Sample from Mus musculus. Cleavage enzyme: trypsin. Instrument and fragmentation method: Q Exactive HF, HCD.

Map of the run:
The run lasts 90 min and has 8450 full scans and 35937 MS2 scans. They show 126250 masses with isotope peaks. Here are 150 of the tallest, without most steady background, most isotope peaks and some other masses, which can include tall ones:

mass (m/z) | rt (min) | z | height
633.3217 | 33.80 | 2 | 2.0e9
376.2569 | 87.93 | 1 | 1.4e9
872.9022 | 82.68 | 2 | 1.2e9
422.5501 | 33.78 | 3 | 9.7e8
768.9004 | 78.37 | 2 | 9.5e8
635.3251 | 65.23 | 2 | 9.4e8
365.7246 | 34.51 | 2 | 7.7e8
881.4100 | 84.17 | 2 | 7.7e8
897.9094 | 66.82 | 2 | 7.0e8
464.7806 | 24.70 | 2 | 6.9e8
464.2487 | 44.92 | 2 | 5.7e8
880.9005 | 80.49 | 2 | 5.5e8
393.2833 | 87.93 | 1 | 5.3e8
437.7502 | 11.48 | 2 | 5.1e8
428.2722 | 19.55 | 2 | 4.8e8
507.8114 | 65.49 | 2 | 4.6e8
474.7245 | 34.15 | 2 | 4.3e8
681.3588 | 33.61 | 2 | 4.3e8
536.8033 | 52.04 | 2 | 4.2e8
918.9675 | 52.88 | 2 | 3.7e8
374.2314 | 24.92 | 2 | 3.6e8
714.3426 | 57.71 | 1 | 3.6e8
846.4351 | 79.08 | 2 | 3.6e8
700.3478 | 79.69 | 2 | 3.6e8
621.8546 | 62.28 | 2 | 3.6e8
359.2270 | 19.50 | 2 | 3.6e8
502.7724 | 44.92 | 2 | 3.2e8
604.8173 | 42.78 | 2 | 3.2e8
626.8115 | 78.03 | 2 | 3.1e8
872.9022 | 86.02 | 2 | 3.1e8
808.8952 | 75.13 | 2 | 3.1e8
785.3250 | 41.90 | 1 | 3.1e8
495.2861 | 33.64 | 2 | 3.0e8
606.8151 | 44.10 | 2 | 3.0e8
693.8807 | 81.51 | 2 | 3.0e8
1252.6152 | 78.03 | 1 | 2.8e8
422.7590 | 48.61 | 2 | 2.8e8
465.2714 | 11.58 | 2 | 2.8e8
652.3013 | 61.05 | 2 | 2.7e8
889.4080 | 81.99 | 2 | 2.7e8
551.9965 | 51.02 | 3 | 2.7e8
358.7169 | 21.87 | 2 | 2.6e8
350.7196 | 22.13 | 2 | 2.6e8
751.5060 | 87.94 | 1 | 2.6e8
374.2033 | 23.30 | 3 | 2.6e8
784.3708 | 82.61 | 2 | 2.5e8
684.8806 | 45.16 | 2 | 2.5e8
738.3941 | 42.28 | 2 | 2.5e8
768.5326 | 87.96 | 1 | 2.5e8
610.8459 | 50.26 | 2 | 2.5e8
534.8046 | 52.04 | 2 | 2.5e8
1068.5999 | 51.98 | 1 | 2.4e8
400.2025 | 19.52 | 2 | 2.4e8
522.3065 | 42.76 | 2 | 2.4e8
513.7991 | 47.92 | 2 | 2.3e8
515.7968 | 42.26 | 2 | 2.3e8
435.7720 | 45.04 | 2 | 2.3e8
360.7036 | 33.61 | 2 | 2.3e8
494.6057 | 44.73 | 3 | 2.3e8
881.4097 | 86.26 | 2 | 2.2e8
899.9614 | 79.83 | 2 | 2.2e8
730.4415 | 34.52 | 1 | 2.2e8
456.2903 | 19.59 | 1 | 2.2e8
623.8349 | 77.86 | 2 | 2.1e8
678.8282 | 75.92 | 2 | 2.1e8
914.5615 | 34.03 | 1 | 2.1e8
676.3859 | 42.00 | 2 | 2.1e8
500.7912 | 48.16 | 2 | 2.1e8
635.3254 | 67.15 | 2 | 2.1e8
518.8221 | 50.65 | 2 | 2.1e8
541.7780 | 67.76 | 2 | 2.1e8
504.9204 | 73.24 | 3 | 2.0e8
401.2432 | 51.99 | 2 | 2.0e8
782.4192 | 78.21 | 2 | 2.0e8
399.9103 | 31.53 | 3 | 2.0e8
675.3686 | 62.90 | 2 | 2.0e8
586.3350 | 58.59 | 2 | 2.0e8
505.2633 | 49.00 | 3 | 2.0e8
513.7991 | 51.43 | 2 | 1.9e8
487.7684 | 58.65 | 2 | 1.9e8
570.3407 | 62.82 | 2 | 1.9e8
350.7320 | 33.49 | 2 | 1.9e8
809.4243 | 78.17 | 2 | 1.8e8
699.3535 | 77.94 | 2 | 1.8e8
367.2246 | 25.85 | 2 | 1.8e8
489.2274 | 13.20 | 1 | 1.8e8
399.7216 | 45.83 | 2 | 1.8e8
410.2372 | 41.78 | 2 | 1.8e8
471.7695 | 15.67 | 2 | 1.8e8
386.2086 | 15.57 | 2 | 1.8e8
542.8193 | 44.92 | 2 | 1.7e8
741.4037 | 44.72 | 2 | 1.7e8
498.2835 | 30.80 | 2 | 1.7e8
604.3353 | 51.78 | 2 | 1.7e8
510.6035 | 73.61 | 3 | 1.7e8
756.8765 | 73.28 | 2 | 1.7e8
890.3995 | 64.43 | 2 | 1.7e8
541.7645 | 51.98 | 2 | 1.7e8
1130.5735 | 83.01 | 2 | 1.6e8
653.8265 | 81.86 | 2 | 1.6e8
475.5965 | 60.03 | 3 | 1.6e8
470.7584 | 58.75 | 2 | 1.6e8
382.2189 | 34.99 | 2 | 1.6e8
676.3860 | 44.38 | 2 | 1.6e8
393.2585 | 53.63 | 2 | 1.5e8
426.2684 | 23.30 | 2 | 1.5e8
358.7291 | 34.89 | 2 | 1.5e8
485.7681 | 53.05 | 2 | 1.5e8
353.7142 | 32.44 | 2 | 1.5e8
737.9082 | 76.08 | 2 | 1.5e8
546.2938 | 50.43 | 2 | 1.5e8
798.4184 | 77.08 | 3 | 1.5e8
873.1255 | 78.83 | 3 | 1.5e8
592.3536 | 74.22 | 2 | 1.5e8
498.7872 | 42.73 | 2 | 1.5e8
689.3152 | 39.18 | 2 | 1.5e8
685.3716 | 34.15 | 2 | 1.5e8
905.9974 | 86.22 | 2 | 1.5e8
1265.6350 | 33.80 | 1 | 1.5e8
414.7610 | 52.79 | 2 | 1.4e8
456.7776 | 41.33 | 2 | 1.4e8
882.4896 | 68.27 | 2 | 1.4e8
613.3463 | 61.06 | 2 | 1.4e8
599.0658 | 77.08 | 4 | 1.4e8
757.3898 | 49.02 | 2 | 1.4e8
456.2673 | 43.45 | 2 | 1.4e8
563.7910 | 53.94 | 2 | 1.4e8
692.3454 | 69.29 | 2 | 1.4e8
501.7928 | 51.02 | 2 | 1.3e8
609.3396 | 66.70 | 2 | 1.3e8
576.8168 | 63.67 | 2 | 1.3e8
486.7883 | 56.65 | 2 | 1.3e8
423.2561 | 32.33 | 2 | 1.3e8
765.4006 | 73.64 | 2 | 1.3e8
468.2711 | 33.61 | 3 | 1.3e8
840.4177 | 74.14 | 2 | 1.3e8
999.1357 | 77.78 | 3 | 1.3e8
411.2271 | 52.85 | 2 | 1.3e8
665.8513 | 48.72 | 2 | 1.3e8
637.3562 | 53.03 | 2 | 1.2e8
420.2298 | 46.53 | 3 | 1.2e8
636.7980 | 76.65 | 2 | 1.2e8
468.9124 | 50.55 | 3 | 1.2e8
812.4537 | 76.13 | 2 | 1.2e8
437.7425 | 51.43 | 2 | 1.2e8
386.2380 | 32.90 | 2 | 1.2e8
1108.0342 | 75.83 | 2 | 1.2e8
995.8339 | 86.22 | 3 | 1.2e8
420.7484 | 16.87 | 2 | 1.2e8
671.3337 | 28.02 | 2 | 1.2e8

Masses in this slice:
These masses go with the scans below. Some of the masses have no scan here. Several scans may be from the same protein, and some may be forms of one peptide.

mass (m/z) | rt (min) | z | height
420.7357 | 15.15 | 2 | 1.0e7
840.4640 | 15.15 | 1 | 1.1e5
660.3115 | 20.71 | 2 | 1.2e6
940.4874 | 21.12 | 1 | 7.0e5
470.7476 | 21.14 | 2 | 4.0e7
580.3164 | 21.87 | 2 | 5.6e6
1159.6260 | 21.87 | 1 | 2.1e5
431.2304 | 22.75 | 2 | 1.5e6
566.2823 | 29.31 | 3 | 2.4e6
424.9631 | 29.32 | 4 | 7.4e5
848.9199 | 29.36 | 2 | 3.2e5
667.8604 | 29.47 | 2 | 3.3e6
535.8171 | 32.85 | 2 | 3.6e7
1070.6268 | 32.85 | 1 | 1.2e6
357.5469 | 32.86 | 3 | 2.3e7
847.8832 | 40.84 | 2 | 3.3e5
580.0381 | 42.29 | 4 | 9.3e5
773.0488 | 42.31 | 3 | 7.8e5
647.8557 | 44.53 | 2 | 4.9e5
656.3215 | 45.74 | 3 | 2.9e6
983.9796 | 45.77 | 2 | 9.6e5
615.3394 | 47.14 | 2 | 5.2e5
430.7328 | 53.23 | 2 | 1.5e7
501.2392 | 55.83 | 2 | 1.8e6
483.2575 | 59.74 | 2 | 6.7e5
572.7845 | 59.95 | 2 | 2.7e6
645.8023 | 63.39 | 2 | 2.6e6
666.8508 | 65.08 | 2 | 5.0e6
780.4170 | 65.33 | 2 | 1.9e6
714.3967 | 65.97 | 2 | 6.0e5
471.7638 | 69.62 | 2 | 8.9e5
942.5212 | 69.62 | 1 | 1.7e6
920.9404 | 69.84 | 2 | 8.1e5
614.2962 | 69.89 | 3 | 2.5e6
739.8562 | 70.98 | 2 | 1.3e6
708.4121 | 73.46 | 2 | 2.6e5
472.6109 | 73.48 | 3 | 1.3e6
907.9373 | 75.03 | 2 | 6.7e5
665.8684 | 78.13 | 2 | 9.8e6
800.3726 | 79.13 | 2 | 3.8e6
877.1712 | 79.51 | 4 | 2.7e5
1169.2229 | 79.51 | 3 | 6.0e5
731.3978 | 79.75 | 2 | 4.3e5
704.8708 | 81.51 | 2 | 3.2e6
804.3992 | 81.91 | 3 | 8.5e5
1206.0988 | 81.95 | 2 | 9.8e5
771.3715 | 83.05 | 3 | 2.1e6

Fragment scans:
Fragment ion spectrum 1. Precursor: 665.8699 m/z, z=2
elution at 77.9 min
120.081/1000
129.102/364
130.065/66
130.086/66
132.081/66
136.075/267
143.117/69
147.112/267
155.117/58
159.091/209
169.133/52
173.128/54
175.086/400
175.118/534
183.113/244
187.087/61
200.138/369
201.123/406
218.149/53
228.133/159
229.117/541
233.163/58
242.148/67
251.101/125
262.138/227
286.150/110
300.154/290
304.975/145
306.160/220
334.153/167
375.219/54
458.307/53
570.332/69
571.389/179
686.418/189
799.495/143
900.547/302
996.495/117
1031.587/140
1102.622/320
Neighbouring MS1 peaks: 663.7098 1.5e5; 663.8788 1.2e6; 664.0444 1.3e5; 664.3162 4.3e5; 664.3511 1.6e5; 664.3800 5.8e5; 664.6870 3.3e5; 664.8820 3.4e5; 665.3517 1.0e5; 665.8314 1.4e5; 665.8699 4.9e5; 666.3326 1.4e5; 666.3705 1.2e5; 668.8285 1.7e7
Possible identities:
#1 VEAMTLDLAVLR	0.99
Source protein: WW domain-containing oxidoreductase (Wwox, Q91WL8)
Marked peaks:
- 229.12: b2
- 175.12: y1
- 201.12: a2
- 1102.62: y10
- 900.55: y8
- 300.15: b3
- 686.42: y6
- 571.39: y5
- 799.50: y7
- 1031.59: y9
- 458.31: y4

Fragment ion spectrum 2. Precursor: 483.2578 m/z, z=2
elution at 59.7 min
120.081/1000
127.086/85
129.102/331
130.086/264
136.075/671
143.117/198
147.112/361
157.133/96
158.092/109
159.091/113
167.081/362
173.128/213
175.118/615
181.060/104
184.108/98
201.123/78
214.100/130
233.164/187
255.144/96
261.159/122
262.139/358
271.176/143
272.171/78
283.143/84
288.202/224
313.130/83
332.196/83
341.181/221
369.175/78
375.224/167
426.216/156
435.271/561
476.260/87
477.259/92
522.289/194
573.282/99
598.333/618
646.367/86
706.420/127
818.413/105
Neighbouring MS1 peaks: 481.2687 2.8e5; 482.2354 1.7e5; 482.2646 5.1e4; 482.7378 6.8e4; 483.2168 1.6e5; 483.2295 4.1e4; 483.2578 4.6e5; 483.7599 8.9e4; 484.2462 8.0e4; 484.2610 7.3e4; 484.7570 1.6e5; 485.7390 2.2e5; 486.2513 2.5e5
Possible identities:
#1 QMALFLDK	0.99
Source protein: Erythroid differentiation-related factor 1 (Edrf1, Q6GQV7)
Marked peaks:
- 120.08: F immonium
- 147.11: y1
- 262.14: y2
- 129.10: y1-H2O
- 130.09: y1-NH3
- 522.29: y4
- 375.22: y3
- 426.22: b4-H2O
- 706.42: y6
- 573.28: b5-H2O
- 313.13: b3-H2O
- 332.20: ALF internal

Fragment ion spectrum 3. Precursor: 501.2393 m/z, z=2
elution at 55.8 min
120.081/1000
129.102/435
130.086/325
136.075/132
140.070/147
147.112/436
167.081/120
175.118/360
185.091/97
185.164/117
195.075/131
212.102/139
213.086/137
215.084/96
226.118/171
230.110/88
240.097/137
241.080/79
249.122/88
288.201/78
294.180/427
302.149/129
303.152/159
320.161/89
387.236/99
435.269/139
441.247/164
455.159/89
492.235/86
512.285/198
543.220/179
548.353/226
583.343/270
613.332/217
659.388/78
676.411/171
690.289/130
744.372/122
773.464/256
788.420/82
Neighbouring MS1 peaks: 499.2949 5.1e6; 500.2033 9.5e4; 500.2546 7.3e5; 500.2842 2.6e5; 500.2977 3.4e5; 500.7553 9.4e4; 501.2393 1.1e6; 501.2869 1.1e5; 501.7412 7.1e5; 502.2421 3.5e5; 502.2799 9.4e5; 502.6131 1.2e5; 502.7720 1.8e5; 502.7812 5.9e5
Possible identities:
#1 QEMTAFFK	0.99
Source protein: Speedy protein A (Spdya, Q5IBH7)
Marked peaks:
- 120.08: F immonium
- 147.11: y1
- 129.10: y1-H2O
- 294.18: y2
- 130.09: y1-NH3
- 613.33: y5
- 512.29: y4
- 543.22: b5-H2O
- 441.25: y3
- 240.10: b2-H2O
- 690.29: b6-H2O
- 302.15: TAF-H2O internal
- 744.37: y6
- 320.16: TAF internal
- 230.11: a2
- 492.24: precursor-H2O(2+)
- 241.08: b2-NH3

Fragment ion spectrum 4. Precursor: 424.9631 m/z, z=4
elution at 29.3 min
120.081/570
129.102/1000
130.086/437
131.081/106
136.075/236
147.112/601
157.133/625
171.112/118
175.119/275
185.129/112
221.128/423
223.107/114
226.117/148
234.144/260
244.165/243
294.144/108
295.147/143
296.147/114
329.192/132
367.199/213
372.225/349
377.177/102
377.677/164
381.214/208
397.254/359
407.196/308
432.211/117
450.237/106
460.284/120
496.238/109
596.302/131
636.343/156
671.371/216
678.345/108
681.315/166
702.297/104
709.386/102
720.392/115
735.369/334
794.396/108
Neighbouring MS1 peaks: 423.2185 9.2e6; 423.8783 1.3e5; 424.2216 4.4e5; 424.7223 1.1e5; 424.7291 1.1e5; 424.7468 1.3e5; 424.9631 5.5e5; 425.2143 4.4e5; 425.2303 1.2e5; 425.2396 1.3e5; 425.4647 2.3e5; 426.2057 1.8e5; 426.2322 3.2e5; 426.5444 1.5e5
Possible identities:
#1 AIQGATSHHLGQN(deam)FSK	0.90
Source protein: Bifunctional glutamate/proline--tRNA ligase (Eprs1, Q8CGC7)
Marked peaks:
- 129.10: y1-H2O
- 157.13: a2
- 147.11: y1
- 120.08: F immonium
- 130.09: y1-NH3
- 234.14: y2
- 381.21: y3
- 681.32: y6
- 185.13: b2
- 496.24: y4
- 794.40: y7

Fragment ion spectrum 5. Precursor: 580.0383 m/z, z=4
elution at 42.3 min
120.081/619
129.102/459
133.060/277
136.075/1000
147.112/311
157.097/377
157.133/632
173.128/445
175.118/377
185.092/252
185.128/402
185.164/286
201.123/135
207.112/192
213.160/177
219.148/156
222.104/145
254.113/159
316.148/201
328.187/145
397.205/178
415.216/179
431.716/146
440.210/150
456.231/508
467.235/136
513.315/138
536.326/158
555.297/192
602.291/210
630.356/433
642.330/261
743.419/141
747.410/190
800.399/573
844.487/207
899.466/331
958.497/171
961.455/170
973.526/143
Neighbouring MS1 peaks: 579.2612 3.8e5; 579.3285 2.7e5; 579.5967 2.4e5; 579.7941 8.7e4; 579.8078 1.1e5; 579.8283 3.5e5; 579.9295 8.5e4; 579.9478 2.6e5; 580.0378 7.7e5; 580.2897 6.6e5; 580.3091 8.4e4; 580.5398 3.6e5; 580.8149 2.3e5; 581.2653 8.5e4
Possible identities:
#1 SPLDKDAYAPSSSVVGTSVGSHR	0.90
Source protein: RNA-binding protein 15 (Rbm15, Q0VBL3)
Marked peaks:
- 136.08: Y immonium
- 800.40: y8
- 456.23: y4
- 175.12: y1
- 157.10: a2
- 899.47: y9
- 642.33: y6
- 185.09: b2
- 555.30: y5
- 961.46: b9
Further peaks fit a co-eluting peptide: ALETIGANLQK (2+, m/z 579.33): y1 147.11, b2 185.13, b4 415.22, y6 630.36, y8 844.49, y9 973.53

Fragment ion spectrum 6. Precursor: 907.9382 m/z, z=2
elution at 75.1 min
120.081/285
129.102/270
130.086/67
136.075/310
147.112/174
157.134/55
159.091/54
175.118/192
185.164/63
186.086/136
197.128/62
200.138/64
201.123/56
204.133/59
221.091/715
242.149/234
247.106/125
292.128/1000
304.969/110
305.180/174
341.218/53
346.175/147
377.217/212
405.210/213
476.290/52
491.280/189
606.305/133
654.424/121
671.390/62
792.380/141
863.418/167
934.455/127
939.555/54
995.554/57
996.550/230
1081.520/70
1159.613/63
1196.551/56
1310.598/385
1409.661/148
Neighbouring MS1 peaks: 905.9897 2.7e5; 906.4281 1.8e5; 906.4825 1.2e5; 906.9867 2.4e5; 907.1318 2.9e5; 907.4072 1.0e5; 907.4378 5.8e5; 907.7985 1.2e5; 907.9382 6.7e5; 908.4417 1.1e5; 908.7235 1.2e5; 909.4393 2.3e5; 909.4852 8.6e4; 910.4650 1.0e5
Possible identities:
#1 YGALVNN(deam)FAAWDSVSAK isolated at M+1	0.85
Source protein: 5-cytosine rRNA methyltransferase NSUN4 (Nsun4, Q9CZ57)
Marked peaks:
- 292.13: b3
- 221.09: b2
- 1310.60: y12
- 136.08: Y immonium
- 120.08: F immonium
- 129.10: y1-H2O
- 242.15: GAL internal
- 405.21: b4
- 377.22: a4
- 491.28: y5
- 147.11: y1
- 305.18: y3
- 863.42: y8
- 1409.66: y13
- 792.38: y7
- 606.31: y6
- 934.46: y9
- 1081.52: y10
- 130.09: y1-NH3
- 200.14: y2-H2O
- 1196.55: y11
- 201.12: y2-NH3
- 159.09: W immonium
- 341.22: GALV internal

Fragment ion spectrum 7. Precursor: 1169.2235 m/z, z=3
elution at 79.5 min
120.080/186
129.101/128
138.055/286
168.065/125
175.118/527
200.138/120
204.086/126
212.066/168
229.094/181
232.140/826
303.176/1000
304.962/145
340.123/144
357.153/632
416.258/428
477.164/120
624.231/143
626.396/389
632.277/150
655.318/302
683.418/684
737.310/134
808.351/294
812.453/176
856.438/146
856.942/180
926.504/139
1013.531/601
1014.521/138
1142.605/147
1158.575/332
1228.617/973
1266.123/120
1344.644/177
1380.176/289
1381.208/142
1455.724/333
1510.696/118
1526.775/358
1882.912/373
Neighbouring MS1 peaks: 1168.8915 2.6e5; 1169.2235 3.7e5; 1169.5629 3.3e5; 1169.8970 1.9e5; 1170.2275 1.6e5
Possible identities:
#1 SMEEFLAVQGSSQDLPMQANLSQSNEGPLLAGR isolated at M+1	0.98
Source protein: Uncharacterized protein FLJ45252 homolog (Q6PIU9)
Marked peaks:
- 303.18: y3
- 1228.62: y12
- 232.14: y2
- 683.42: y7
- 1013.53: y10
- 175.12: y1
- 416.26: y4
- 626.40: y6
- 1526.78: y15
- 655.32: PMQANL internal
- 808.35: b7
- 120.08: F immonium
- 812.45: y8
- 624.23: b5
- 926.50: y9
- 737.31: b6
- 477.16: b4

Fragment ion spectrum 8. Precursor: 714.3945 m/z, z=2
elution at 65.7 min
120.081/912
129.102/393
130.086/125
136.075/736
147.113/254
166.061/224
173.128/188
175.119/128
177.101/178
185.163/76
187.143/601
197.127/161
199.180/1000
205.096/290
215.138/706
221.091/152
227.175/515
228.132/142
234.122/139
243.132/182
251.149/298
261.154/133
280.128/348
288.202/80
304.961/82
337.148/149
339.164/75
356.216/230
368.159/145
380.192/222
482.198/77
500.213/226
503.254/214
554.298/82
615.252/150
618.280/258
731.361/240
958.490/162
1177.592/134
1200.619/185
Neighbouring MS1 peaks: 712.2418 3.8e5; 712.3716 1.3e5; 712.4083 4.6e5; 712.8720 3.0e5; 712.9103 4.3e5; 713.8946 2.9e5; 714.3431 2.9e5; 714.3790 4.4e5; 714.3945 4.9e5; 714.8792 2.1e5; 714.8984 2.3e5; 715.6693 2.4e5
Possible identities:
#1 LIEINLIDNQNK isolated at M+1	0.99
Source protein: Zinc finger protein 318 (Znf318, Q99PP2)
Marked peaks:
- 199.18: a2
- 227.18: b2
- 129.10: y1-H2O
- 618.28: y5
- 147.11: y1
- 731.36: y6
- 356.22: b3
- 503.25: y4
- 1200.62: y10
- 958.49: y8
- 261.15: y2
- 130.09: y1-NH3

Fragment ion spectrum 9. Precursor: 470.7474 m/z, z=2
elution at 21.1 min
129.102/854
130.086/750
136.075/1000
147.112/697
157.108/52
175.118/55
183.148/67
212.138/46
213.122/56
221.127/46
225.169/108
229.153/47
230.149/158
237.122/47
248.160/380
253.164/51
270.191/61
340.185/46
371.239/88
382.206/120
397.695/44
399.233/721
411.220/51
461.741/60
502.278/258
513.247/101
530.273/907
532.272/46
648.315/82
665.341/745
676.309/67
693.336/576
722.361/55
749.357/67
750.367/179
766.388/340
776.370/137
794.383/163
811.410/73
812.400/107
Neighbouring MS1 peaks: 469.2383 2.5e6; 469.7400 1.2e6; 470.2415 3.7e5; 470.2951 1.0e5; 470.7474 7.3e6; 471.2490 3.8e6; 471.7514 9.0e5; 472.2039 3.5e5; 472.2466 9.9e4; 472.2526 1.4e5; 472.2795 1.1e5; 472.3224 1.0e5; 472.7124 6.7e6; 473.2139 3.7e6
Possible identities:
#1 RIEMYTK	0.99
Source protein: Synaptonemal complex protein 3 (Sycp3, P70281)
Marked peaks:
- 136.08: Y immonium
- 530.27: b4
- 129.10: y1-H2O
- 130.09: y1-NH3
- 665.34: a5
- 399.23: b3
- 147.11: y1
- 693.34: b5
- 248.16: y2
- 766.39: a6
- 502.28: a4
- 794.38: b6
- 230.15: y2-H2O
- 776.37: b6-H2O
- 382.21: b3-NH3
- 513.25: b4-NH3
- 371.24: a3
- 676.31: b5-NH3
- 270.19: b2
- 461.74: precursor-H2O(2+)
- 411.22: y3
- 253.16: b2-NH3
- 397.70: b6(2+)

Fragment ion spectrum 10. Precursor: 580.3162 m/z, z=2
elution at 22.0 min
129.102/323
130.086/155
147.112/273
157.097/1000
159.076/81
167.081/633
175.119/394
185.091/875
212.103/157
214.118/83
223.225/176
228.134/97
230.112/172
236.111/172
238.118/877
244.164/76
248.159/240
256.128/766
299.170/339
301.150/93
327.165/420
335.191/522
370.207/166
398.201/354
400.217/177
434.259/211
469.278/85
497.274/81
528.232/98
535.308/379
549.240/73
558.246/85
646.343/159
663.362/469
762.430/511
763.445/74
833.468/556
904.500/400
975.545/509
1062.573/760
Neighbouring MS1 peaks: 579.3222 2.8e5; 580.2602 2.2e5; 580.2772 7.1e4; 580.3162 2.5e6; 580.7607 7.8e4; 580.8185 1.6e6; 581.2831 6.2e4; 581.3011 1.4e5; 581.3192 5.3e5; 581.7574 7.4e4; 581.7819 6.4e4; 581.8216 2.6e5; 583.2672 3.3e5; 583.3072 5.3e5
Possible identities:
#1 PSAAAVQTVSTK	0.99
Source protein: Bifunctional glutamate/proline--tRNA ligase (Eprs1, Q8CGC7)
Marked peaks:
- 157.10: a2
- 238.12: b3-H2O
- 185.09: b2
- 256.13: b3
- 1062.57: y11
- 167.08: b2-H2O
- 833.47: y8
- 335.19: y3
- 762.43: y7
- 975.55: y10
- 663.36: y6
- 327.17: b4
- 904.50: y9
- 535.31: y5
- 398.20: b5
- 299.17: a4
- 129.10: y1-H2O
- 147.11: y1
- 248.16: y2
- 434.26: y4
- 400.22: AVQT internal
- 230.11: QT internal
- 370.21: a5
- 646.34: y6-NH3
- 212.10: QT-H2O internal
- 130.09: y1-NH3
- 228.13: a3
- 301.15: SAAA internal
- 469.28: a6
- 214.12: AAA internal
- 159.08: SA internal
- 497.27: b6

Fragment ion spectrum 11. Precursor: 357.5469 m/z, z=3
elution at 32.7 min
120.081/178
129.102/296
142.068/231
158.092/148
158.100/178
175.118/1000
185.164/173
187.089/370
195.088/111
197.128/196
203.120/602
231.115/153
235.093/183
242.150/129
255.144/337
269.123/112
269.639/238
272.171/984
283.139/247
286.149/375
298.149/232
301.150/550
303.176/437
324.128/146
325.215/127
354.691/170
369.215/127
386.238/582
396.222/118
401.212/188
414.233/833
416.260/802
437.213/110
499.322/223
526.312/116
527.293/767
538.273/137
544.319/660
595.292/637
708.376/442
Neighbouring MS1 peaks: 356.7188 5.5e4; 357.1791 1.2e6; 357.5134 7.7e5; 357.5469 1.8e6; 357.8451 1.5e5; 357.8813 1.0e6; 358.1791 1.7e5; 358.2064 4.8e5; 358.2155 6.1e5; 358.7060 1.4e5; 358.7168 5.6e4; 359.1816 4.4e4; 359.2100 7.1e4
Possible identities:
#1 KGDIIQLQR	0.99
Source protein: Bifunctional glutamate/proline--tRNA ligase (Eprs1, Q8CGC7)
Marked peaks:
- 175.12: y1
- 414.23: b4
- 416.26: y3
- 527.29: y4-NH3
- 544.32: y4
- 386.24: a4
- 301.15: b3
- 303.18: y2
- 286.15: y2-NH3
- 283.14: b3-H2O
- 158.09: y1-NH3
- 242.15: IQ internal
- 396.22: b4-H2O
- 526.31: y4-H2O

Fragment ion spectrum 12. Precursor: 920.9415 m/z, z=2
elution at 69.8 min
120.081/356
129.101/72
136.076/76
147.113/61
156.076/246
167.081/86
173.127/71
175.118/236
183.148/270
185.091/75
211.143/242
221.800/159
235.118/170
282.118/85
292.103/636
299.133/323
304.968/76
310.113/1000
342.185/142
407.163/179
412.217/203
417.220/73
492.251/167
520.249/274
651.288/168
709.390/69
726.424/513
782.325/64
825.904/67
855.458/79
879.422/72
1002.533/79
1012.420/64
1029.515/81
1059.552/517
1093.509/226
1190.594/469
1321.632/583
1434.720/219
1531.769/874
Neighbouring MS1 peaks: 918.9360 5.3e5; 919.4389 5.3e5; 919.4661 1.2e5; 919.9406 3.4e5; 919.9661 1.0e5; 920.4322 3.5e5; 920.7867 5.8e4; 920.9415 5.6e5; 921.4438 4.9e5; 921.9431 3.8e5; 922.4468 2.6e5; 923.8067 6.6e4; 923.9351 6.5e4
Possible identities:
#1 GDHPIMMGFEPLVNQR	0.99
Source protein: N-alpha-acetyltransferase 35, NatC auxiliary subunit (Naa35, Q6PHQ8)
Marked peaks:
- 310.11: b3
- 1531.77: y13
- 292.10: b3-H2O
- 1321.63: y11
- 1059.55: y9
- 726.42: y6
- 1190.59: y10
- 120.08: F immonium
- 520.25: b5
- 183.15: PI-CO internal
- 211.14: PI internal
- 175.12: y1
- 1434.72: y12
- 407.16: b4
- 235.12: HP internal
- 651.29: b6
- 492.25: a5
- 342.19: PIM internal
- 282.12: a3
- 1002.53: y8
- 855.46: y7
- 417.22: y3
- 709.39: y6-NH3
- 825.90: y14-H2O(2+)
- 782.33: b7

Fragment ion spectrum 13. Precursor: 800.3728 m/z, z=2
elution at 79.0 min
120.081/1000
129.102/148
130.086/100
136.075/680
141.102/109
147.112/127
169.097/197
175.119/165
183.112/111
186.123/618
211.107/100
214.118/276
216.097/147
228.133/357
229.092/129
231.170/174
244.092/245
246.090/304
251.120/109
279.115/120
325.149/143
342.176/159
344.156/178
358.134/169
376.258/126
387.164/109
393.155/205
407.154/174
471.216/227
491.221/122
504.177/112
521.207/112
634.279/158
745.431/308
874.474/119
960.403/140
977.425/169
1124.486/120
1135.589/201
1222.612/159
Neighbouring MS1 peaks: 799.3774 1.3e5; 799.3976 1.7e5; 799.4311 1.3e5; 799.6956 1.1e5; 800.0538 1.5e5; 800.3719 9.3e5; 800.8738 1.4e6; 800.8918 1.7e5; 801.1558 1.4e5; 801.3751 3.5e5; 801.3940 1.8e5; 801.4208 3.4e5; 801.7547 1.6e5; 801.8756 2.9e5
Possible identities:
#1 LNNEYSQQFMNVL	0.99
Source protein: Synaptonemal complex protein 3 (Sycp3, P70281)
Marked peaks:
- 120.08: F immonium
- 136.08: Y immonium
- 186.12: NV-CO internal
- 228.13: b2
- 246.09: MN internal
- 214.12: NV internal
- 244.09: NE internal
- 471.22: b4
- 393.16: FMN internal
- 344.16: SQQ internal
- 231.17: y2
- 407.15: NEY internal
- 358.13: NNE internal
- 977.43: b8
- 342.18: b3
- 634.28: b5
- 216.10: SQ internal
- 325.15: b3-NH3
- 960.40: b8-NH3
- 229.09: NN internal
- 491.22: SQQF internal
- 279.12: FM internal
- 1124.49: b9
- 251.12: FM-CO internal
- 211.11: b2-NH3

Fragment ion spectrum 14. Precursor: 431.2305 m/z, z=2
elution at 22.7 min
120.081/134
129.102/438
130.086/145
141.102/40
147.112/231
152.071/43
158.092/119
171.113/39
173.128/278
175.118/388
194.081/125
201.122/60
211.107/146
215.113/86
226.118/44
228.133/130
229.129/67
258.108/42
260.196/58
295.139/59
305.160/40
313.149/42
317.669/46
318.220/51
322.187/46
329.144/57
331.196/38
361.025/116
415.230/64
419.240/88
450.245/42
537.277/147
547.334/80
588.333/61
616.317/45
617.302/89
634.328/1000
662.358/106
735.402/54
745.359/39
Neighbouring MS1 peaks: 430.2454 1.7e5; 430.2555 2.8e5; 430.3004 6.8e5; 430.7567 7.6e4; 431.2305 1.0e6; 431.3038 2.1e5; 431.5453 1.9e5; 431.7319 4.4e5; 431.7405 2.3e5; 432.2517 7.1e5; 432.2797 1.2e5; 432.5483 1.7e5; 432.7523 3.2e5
Possible identities:
#1 VQPSQFR	0.98
Source protein: FERRY endosomal RAB5 effector complex subunit 3 (Ferry3, Q91YN0)
Marked peaks:
- 634.33: y5
- 175.12: y1
- 537.28: y4
- 211.11: b2-NH3
- 120.08: F immonium
- 228.13: b2
- 158.09: y1-NH3
- 617.30: y5-NH3
- 295.14: QPS-H2O internal
- 322.19: y2
- 317.67: y5(2+)
- 616.32: y5-H2O
- 226.12: QP internal
- 313.15: QPS internal
- 450.25: y3
- 305.16: y2-NH3
- 745.36: y6-NH3

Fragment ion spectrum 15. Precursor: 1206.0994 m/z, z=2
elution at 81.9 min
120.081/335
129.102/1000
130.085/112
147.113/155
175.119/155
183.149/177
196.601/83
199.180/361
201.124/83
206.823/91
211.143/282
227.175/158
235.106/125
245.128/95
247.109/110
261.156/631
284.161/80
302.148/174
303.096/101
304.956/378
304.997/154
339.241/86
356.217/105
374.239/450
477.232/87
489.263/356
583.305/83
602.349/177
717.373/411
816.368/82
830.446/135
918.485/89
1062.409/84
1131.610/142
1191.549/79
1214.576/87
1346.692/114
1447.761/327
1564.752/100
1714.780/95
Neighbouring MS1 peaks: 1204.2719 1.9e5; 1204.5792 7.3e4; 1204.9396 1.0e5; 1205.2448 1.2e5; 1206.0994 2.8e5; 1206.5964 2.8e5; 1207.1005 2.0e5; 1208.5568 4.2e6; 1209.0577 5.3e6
Possible identities:
#1 LLESFENMTSQTSLIDLDIGGK	0.99
Source protein: Condensin complex subunit 1 (Ncapd2, Q8K2Z4)
Marked peaks:
- 129.10: y1-H2O
- 261.16: y3
- 374.24: y4
- 717.37: y7
- 199.18: a2
- 489.26: y5
- 120.08: F immonium
- 1447.76: y14
- 602.35: y6
- 227.18: b2
- 147.11: y1
- 1131.61: y11
- 830.45: y8
- 235.11: SF internal
- 1346.69: y13
- 130.09: y1-NH3
- 356.22: b3
- 477.23: LESF internal
- 201.12: SL internal
- 816.37: b7-NH3

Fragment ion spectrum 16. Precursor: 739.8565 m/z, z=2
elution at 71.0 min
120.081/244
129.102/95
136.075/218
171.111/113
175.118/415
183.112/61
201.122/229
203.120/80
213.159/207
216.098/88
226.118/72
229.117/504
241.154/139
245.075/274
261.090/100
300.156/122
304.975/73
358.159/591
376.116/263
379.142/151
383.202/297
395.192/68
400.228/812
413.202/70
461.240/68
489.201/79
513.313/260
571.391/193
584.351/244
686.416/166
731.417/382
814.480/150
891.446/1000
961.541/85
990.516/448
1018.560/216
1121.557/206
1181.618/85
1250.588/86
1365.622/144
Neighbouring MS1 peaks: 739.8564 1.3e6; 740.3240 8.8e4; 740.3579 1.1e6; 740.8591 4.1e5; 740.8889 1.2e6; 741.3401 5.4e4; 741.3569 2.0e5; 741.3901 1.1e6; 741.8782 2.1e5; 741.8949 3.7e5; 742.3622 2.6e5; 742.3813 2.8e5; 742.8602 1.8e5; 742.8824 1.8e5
Possible identities:
#1 IDEMVC(cam)FALPQR	0.99
Source protein: ATPase family AAA domain-containing protein 3A (Atad3a, Q925I1)
Marked peaks:
- 891.45: y7
- 400.23: y3
- 358.16: b3
- 229.12: b2
- 990.52: y8
- 175.12: y1
- 731.42: y6
- 383.20: y3-NH3
- 245.08: DE internal
- 376.12: DEM internal
- 513.31: y4
- 584.35: y5
- 120.08: F immonium
- 201.12: a2
- 1121.56: y9
- 379.14: C(cam)FA internal
- 1365.62: y11
- 261.09: EM internal
- 1250.59: y10
- 489.20: b4
- 226.12: PQ internal

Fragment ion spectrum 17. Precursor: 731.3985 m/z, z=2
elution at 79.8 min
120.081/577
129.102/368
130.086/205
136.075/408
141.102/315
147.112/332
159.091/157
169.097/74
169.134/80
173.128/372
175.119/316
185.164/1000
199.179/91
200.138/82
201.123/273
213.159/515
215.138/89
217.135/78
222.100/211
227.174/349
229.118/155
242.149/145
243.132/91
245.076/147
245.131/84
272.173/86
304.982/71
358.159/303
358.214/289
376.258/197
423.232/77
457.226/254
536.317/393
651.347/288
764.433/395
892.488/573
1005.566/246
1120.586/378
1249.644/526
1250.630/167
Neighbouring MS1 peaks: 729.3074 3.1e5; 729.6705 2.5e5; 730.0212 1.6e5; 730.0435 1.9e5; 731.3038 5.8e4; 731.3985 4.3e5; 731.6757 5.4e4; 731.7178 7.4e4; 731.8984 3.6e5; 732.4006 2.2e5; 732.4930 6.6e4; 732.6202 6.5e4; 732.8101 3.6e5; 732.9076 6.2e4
Possible identities:
#1 VLEDIQLN(deam)LFTR	0.99
Source protein: Bifunctional glutamate/proline--tRNA ligase (Eprs1, Q8CGC7)
Marked peaks:
- 185.16: a2
- 120.08: F immonium
- 892.49: y7
- 1249.64: y10
- 213.16: b2
- 764.43: y6
- 536.32: y4
- 1120.59: y9
- 175.12: y1
- 358.16: LED internal
- 651.35: y5
- 201.12: DI-CO internal
- 457.23: b4
- 1005.57: y8
- 229.12: DI internal
- 245.08: ED internal
- 242.15: IQ internal
- 243.13: LE internal
- 215.14: LE-CO internal
- 423.23: y3

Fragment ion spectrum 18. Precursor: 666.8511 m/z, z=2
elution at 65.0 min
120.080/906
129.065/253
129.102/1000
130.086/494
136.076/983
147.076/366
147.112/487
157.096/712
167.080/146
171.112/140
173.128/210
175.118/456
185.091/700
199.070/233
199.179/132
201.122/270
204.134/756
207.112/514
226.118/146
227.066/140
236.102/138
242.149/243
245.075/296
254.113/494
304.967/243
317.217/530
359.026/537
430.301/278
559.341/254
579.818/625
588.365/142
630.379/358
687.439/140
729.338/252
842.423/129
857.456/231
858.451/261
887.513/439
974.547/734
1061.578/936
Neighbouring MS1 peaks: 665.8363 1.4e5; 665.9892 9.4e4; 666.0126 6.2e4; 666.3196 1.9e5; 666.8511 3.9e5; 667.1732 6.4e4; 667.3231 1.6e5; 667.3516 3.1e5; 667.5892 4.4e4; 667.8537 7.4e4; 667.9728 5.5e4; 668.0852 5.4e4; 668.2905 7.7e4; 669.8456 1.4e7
Possible identities:
#1 SSPSSGSLAELLGK	0.99
Source protein: FAST kinase domain-containing protein 4 (Tbrg4, Q91YM4)
Marked peaks:
- 129.10: y1-H2O
- 1061.58: y11
- 204.13: y2
- 974.55: y10
- 157.10: SP-CO internal
- 185.09: SP internal
- 579.82: y12(2+)
- 317.22: y3
- 130.09: y1-NH3
- 254.11: b3-H2O
- 147.11: y1
- 887.51: y9
- 147.08: a2
- 630.38: y6
- 430.30: y4
- 201.12: SL internal
- 559.34: y5
- 173.13: SL-CO internal
- 167.08: SP-H2O internal
- 171.11: LG internal

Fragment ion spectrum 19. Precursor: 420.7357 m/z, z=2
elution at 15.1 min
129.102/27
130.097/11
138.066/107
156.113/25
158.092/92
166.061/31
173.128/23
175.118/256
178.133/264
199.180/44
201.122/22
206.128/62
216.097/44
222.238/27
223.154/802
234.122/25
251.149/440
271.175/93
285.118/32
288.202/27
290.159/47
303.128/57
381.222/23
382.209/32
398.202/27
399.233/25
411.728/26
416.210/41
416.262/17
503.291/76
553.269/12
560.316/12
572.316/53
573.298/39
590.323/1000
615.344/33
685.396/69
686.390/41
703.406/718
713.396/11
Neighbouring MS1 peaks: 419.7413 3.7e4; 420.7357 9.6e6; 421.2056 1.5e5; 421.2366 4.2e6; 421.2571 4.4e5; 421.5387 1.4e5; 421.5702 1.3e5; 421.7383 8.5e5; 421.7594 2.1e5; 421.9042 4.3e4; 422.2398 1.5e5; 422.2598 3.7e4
Possible identities:
#1 HLSSQLR	0.99
Source protein: Condensin complex subunit 1 (Ncapd2, Q8K2Z4)
Marked peaks:
- 590.32: y5
- 223.15: a2
- 703.41: y6
- 251.15: b2
- 175.12: y1
- 271.18: y2-NH3
- 158.09: y1-NH3
- 503.29: y4
- 685.40: y6-H2O
- 303.13: SSQ internal
- 572.32: y5-H2O
- 216.10: SQ internal
- 416.21: LSSQ internal
- 573.30: y5-NH3
- 285.12: SSQ-H2O internal
- 288.20: y2
- 411.73: precursor-H2O(2+)
- 399.23: y3-NH3
- 173.13: LS-CO internal
- 201.12: LS internal
- 416.26: y3
- 553.27: b5

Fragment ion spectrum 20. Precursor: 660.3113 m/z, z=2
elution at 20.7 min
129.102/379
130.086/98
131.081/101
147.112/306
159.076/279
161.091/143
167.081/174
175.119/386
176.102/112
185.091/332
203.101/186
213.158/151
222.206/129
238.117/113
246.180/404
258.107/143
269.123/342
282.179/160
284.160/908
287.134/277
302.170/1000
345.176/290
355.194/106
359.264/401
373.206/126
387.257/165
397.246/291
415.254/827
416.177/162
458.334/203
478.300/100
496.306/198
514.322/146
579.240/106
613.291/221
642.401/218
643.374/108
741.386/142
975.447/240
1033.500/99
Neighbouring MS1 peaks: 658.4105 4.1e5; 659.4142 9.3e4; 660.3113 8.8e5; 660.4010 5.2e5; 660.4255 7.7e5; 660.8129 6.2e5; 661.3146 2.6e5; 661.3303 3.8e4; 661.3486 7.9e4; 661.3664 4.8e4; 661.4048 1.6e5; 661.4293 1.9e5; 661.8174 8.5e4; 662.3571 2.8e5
Possible identities:
#1 TGQEYKPGNPSAA	0.99
Source protein: Bifunctional glutamate/proline--tRNA ligase (Eprs1, Q8CGC7)
Marked peaks:
- 269.12: b3-H2O
- 345.18: y4
- 159.08: b2
- 287.13: b3
- 975.45: b9
- 613.29: y7
- 416.18: b4
- 161.09: y2
- 741.39: y8
- 579.24: b5
- 131.08: a2
- 1033.50: y10

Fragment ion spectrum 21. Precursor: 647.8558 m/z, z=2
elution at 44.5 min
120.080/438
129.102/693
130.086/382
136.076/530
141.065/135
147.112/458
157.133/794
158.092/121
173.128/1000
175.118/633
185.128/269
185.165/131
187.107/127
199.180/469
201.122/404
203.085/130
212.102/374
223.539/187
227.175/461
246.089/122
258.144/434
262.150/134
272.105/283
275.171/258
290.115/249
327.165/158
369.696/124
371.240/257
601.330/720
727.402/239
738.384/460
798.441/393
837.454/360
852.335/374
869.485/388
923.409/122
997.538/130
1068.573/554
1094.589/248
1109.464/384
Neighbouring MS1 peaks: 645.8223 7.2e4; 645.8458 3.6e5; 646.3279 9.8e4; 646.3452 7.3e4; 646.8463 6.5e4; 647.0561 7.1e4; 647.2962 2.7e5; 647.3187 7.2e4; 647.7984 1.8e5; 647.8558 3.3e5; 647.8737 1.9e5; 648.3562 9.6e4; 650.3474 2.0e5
Possible identities:
#1 SLSGIVHPELSR	0.99
Source protein: Very long-chain specific acyl-CoA dehydrogenase, mitochondrial (Acadvl, P50544)
Marked peaks:
- 173.13: a2
- 601.33: y5
- 175.12: y1
- 738.38: y6
- 258.14: LSG internal
- 201.12: b2
- 837.45: y7
- 1094.59: y10
- 327.17: b4-H2O
- 262.15: y2
- 369.70: y6(2+)
- 158.09: y1-NH3

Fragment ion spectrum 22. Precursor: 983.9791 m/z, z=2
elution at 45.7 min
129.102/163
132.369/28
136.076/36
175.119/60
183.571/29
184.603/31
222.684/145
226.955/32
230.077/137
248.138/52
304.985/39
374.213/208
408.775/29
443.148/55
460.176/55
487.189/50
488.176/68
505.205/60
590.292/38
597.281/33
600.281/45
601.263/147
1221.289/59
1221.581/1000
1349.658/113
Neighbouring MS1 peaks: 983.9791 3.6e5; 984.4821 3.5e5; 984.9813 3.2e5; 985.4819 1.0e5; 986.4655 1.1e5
Possible identities:
#1 QFDNLKPSGGYITGDQAR	0.90
Source protein: Intersectin-2 (Itsn2, Q9Z0R6)
Marked peaks:
- 1221.58: y12
- 374.21: y3
- 601.26: b5-NH3
- 230.08: DN internal
- 1349.66: y13
- 488.18: b4-NH3
- 175.12: y1
- 505.21: b4
- 248.14: a2
- 487.19: b4-H2O
- 600.28: b5-H2O
- 136.08: Y immonium

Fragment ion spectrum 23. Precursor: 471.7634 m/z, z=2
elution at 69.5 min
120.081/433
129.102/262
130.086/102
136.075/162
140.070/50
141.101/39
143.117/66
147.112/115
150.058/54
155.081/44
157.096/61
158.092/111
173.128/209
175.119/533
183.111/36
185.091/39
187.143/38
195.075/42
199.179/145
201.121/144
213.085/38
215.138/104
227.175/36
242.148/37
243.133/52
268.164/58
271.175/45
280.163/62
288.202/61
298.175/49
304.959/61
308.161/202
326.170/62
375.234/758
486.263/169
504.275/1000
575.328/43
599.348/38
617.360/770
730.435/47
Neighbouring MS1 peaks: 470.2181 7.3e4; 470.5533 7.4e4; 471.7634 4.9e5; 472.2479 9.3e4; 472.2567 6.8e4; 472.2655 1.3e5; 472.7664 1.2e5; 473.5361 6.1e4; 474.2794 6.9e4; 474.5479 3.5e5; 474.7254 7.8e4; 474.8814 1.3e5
Possible identities:
#1 (pyro)-QTILESIR	0.99
Source protein: ATPase family AAA domain-containing protein 3A (Atad3a, Q925I1)
Marked peaks:
- 504.28: y4
- 617.36: y5
- 375.23: y3
- 175.12: y1
- 173.13: SI-CO internal
- 308.16: b3-H2O
- 486.26: y4-H2O
- 199.18: IL-CO internal
- 201.12: SI internal
- 158.09: y1-NH3
- 215.14: TI internal
- 326.17: b3
- 288.20: y2
- 243.13: LE internal
- 298.18: a3
- 730.44: y6
- 271.18: y2-NH3
- 195.08: b2-H2O
- 185.09: a2
- 213.09: b2
- 599.35: y5-H2O
- 187.14: TI-CO internal
- 227.18: IL internal
- 183.11: SI-H2O internal

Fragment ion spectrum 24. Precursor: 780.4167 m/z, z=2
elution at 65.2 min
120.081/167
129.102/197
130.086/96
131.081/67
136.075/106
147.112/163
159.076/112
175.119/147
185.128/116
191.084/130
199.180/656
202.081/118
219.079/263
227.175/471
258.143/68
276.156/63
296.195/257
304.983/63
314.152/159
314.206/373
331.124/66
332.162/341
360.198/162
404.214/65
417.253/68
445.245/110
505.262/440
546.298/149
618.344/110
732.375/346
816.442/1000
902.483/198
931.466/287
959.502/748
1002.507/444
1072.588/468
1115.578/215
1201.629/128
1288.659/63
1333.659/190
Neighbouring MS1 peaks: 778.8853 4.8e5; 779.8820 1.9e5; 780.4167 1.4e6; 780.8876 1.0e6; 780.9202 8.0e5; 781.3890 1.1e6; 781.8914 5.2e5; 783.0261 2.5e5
Possible identities:
#1 ILSMLADPTITQEK	0.99
Source protein: Zinc finger protein 318 (Znf318, Q99PP2)
Marked peaks:
- 816.44: y7
- 199.18: a2
- 227.18: b2
- 1002.51: y9
- 505.26: y4
- 314.21: b3
- 332.16: LSM internal
- 931.47: y8
- 219.08: SM internal
- 296.20: b3-H2O
- 1115.58: y10
- 129.10: y1-H2O
- 1333.66: y12
- 147.11: y1
- 314.15: LSM-H2O internal
- 191.08: SM-CO internal
- 185.13: LA internal
- 618.34: y5
- 445.25: b4
- 130.09: y1-NH3
- 258.14: y2-H2O
- 417.25: a4
- 404.21: y3
- 276.16: y2
Further peaks fit a co-eluting peptide: SANSELGGIWSVGQR (2+, m/z 780.89): b2 159.08, y1 175.12, y3 360.20, y5 546.30, y6 732.38, y8 902.48, y9 959.50, y10 1072.59, y11 1201.63, y12 1288.66

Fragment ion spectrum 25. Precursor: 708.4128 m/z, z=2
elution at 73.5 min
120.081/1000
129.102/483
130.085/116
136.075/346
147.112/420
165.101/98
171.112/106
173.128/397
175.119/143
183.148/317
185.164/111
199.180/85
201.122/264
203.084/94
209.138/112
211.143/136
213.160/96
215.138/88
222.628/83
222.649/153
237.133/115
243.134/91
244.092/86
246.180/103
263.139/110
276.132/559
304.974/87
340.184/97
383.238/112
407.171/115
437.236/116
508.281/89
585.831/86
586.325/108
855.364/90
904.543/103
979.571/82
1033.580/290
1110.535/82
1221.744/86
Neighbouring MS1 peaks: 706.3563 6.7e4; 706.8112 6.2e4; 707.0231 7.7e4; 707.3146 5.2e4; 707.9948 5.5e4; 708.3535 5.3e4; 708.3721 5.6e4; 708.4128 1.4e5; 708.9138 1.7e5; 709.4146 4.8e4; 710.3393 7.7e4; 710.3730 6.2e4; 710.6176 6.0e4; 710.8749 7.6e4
Possible identities:
#1 PPLEALLAVEHVK	0.99
Source protein: Bifunctional glutamate/proline--tRNA ligase (Eprs1, Q8CGC7)
Marked peaks:
- 129.10: y1-H2O
- 147.11: y1
- 1033.58: b10
- 437.24: b4
- 130.09: y1-NH3
- 383.24: y3
- 904.54: b9
- 246.18: y2
- 340.18: PLE internal
- 508.28: b5
- 1221.74: y11
- 585.83: b11(2+)

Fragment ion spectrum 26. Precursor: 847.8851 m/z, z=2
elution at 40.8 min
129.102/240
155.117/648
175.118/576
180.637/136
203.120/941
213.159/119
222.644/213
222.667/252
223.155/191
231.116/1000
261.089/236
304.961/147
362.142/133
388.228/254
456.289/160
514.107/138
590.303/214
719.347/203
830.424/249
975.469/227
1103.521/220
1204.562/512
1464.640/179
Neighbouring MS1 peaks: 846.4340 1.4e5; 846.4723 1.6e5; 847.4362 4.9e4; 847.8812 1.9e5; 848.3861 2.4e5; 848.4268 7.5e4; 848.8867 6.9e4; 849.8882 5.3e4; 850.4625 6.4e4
Possible identities:
#1 VMMETQQQEMANVR	0.99
Source protein: Synaptonemal complex protein 3 (Sycp3, P70281)
Marked peaks:
- 231.12: b2
- 203.12: a2
- 175.12: y1
- 1204.56: y10
- 388.23: y3
- 261.09: ME internal
- 975.47: y8
- 1103.52: y9
- 590.30: y5
- 719.35: y6
- 1464.64: y12

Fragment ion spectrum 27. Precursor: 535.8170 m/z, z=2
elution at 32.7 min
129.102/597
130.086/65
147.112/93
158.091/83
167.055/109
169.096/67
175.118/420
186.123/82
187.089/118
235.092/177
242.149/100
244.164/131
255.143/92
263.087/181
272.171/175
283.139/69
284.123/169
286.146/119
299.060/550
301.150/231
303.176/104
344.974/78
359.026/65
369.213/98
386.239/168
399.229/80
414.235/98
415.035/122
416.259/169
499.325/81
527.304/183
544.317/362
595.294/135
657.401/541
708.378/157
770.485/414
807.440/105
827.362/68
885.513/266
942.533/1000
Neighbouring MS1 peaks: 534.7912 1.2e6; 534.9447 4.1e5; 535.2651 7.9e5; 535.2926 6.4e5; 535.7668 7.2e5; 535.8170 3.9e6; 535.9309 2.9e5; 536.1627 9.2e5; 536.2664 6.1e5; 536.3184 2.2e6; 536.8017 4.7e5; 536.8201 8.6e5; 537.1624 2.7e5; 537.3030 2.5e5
Same neutral mass as scan 11, in a different charge state and at about the same time. Shared peaks include scan 11's b3, b4, y1, y2, y3 and y4.
Possible identities:
#1 KGDIIQLQR	0.99
Source protein: Bifunctional glutamate/proline--tRNA ligase (Eprs1, Q8CGC7)
Marked peaks:
- 942.53: y8
- 657.40: y5
- 175.12: y1
- 770.49: y6
- 544.32: y4
- 885.51: y7
- 301.15: b3
- 527.30: precursor-NH3(2+)
- 416.26: y3
- 284.12: b3-NH3
- 386.24: a4
- 303.18: y2
- 242.15: IQ internal
- 414.24: b4
- 158.09: y1-NH3
- 186.12: b2
- 399.23: y3-NH3
- 283.14: b3-H2O
- 169.10: b2-NH3

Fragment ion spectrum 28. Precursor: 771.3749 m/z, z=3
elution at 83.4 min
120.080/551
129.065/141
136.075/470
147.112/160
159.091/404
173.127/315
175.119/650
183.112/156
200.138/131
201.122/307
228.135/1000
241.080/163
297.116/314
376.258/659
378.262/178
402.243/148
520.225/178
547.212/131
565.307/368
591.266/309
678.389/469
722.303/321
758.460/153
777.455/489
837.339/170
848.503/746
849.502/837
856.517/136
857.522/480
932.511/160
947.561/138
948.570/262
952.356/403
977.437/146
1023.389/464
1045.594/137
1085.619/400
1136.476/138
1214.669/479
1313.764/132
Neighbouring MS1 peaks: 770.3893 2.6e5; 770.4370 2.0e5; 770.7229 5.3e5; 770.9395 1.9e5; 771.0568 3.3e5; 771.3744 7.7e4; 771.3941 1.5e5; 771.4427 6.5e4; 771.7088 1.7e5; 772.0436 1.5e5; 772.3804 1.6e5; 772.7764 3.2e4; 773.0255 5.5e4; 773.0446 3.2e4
Possible identities:
#1 LGIPDSHIVLMLADDMAC(cam)NAR	0.99
Source protein: GPI-anchor transamidase (Pigk, Q9CXY9)
Marked peaks:
- 175.12: y1
- 1023.39: y9
- 952.36: y8
- 565.31: b6-H2O
- 722.30: y6
- 591.27: y5
- 520.23: y4
- 837.34: y7
- 932.51: b9
- 1136.48: y10
- 1045.59: b10

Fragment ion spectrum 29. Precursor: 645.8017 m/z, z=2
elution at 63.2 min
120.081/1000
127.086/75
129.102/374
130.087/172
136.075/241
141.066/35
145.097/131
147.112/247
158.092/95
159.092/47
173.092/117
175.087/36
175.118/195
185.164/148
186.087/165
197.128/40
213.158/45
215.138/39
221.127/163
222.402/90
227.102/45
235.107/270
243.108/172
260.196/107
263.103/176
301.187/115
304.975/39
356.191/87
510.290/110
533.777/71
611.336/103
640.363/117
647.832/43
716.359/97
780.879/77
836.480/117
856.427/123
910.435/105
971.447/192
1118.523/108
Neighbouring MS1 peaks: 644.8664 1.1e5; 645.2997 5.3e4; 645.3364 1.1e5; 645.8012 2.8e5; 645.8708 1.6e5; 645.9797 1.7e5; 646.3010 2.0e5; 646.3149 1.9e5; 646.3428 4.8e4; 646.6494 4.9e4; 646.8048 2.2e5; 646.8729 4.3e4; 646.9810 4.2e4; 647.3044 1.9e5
Possible identities:
#1 ATFDNMTSYLK	0.99
Source protein: tRNA (guanine-N(7)-)-methyltransferase non-catalytic subunit WDR4 (Wdr4, Q9EP82)
Marked peaks:
- 120.08: F immonium
- 129.10: y1-H2O
- 235.11: FD-CO internal
- 147.11: y1
- 136.08: Y immonium
- 971.45: y8
- 263.10: FD internal
- 130.09: y1-NH3
- 145.10: a2
- 856.43: y7
- 173.09: b2
- 510.29: y4
- 1118.52: y9
- 260.20: y2
- 611.34: y5
Further peaks fit a co-eluting peptide: NAGLVPVPELPGK (2+, m/z 645.87): b2 186.09, b3 243.11, y3 301.19, b4 356.19, y6 640.36, y8 836.48

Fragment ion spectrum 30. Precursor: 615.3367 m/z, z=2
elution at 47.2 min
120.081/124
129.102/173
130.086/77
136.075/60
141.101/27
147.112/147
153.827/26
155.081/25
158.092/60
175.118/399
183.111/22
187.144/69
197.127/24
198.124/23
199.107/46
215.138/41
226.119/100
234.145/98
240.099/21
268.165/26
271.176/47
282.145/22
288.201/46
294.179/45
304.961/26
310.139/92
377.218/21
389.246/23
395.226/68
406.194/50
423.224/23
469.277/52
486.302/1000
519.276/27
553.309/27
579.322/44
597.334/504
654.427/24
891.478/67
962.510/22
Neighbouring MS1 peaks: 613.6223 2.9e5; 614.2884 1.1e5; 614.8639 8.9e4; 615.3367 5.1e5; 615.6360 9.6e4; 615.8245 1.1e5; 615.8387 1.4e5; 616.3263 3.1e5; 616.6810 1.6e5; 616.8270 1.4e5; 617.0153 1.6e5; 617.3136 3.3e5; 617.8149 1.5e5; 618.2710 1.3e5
Possible identities:
#1 LGPAGTTILGN(deam)SK	0.85
Source protein: Erythroid differentiation-related factor 1 (Edrf1, Q6GQV7)
Marked peaks:
- 129.10: y1-H2O
- 147.11: y1
- 234.15: y2
- 130.09: y1-NH3
- 891.48: y9
- 406.19: y4
- 519.28: y5
- 268.17: b3
- 962.51: y10

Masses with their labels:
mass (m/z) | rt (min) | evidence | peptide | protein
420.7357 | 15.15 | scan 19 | HLSSQLR | Ncapd2
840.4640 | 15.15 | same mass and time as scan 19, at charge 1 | HLSSQLR | Ncapd2
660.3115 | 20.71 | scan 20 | TGQEYKPGNPSAA | Eprs1
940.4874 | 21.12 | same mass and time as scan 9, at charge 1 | RIEMYTK | Sycp3
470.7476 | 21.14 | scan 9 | RIEMYTK | Sycp3
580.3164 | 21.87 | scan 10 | PSAAAVQTVSTK | Eprs1
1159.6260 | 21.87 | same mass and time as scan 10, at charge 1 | PSAAAVQTVSTK | Eprs1
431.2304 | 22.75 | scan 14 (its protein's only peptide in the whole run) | VQPSQFR | Ferry3 (rests on one peptide)
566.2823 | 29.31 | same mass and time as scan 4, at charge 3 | AIQGATSHHLGQN(deam)FSK | Eprs1
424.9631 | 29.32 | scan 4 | AIQGATSHHLGQN(deam)FSK | Eprs1
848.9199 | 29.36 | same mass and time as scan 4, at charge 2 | AIQGATSHHLGQN(deam)FSK | Eprs1
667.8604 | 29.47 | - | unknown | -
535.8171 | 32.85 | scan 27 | KGDIIQLQR | Eprs1
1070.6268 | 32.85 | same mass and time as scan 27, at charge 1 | KGDIIQLQR | Eprs1
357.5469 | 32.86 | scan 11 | KGDIIQLQR | Eprs1
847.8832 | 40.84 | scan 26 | VMMETQQQEMANVR | Sycp3
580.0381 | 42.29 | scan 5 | SPLDKDAYAPSSSVVGTSVGSHR | Rbm15
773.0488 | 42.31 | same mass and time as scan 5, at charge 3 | SPLDKDAYAPSSSVVGTSVGSHR | Rbm15
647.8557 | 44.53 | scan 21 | SLSGIVHPELSR | Acadvl
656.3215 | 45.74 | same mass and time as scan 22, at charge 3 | QFDNLKPSGGYITGDQAR | Itsn2
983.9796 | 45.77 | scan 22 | QFDNLKPSGGYITGDQAR | Itsn2
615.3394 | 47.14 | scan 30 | LGPAGTTILGN(deam)SK | Edrf1
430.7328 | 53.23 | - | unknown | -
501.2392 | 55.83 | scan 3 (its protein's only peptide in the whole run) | QEMTAFFK | Spdya (rests on one peptide)
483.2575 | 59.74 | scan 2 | QMALFLDK | Edrf1
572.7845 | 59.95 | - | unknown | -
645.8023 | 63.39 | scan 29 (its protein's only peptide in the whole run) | ATFDNMTSYLK | Wdr4 (rests on one peptide)
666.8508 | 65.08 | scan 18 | SSPSSGSLAELLGK | Tbrg4
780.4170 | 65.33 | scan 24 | ILSMLADPTITQEK | Znf318
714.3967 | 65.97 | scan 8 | LIEINLIDNQNK isolated at M+1 | Znf318
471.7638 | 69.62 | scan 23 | (pyro)-QTILESIR | Atad3a
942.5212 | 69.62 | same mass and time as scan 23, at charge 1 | (pyro)-QTILESIR | Atad3a
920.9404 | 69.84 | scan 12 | GDHPIMMGFEPLVNQR | Naa35
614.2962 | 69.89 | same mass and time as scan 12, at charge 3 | GDHPIMMGFEPLVNQR | Naa35
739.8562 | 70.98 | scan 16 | IDEMVC(cam)FALPQR | Atad3a
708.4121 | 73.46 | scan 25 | PPLEALLAVEHVK | Eprs1
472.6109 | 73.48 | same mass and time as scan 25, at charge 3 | PPLEALLAVEHVK | Eprs1
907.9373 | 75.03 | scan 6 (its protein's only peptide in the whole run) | YGALVNN(deam)FAAWDSVSAK isolated at M+1 | Nsun4 (rests on one peptide)
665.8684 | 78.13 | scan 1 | VEAMTLDLAVLR | Wwox
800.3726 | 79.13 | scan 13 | LNNEYSQQFMNVL | Sycp3
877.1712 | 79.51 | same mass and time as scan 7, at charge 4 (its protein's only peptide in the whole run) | SMEEFLAVQGSSQDLPMQANLSQSNEGPLLAGR isolated at M+1 | Uncharacterized protein FLJ45252 homolog (Q6PIU9) (rests on one peptide)
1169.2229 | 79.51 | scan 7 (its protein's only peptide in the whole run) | SMEEFLAVQGSSQDLPMQANLSQSNEGPLLAGR isolated at M+1 | Uncharacterized protein FLJ45252 homolog (Q6PIU9) (rests on one peptide)
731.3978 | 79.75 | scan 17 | VLEDIQLN(deam)LFTR | Eprs1
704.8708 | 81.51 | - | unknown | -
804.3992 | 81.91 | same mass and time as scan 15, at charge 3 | LLESFENMTSQTSLIDLDIGGK | Ncapd2
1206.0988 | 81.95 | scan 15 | LLESFENMTSQTSLIDLDIGGK | Ncapd2
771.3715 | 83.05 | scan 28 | LGIPDSHIVLMLADDMAC(cam)NAR | Pigk

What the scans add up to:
- Scans 2 and 30: 2 peptides of Erythroid differentiation-related factor 1 (Edrf1, Q6GQV7). These scans cover residues 87-99 and 653-660 of its 1239 residues.
- Scans 4, 10, 11, 17, 20, 25 and 27: 6 peptides of Bifunctional glutamate/proline--tRNA ligase (Eprs1, Q8CGC7). These scans cover residues 13-25, 666-674, 795-815, 1235-1250 and 1404-1415 of its 1512 residues.
- Scans 8 and 24: 2 peptides of Zinc finger protein 318 (Znf318, Q99PP2). These scans cover residues 540-553 and 1776-1787 of its 2237 residues.
- Scans 9, 13 and 26: 3 peptides of Synaptonemal complex protein 3 (Sycp3, P70281). These scans cover residues 109-115, 139-151 and 233-246 of its 254 residues.
- Scans 15 and 19: 2 peptides of Condensin complex subunit 1 (Ncapd2, Q8K2Z4). These scans cover residues 36-42 and 127-148 of its 1392 residues.
- Scans 16 and 23: 2 peptides of ATPase family AAA domain-containing protein 3A (Atad3a, Q925I1). These scans cover residues 219-226 and 466-477 of its 591 residues.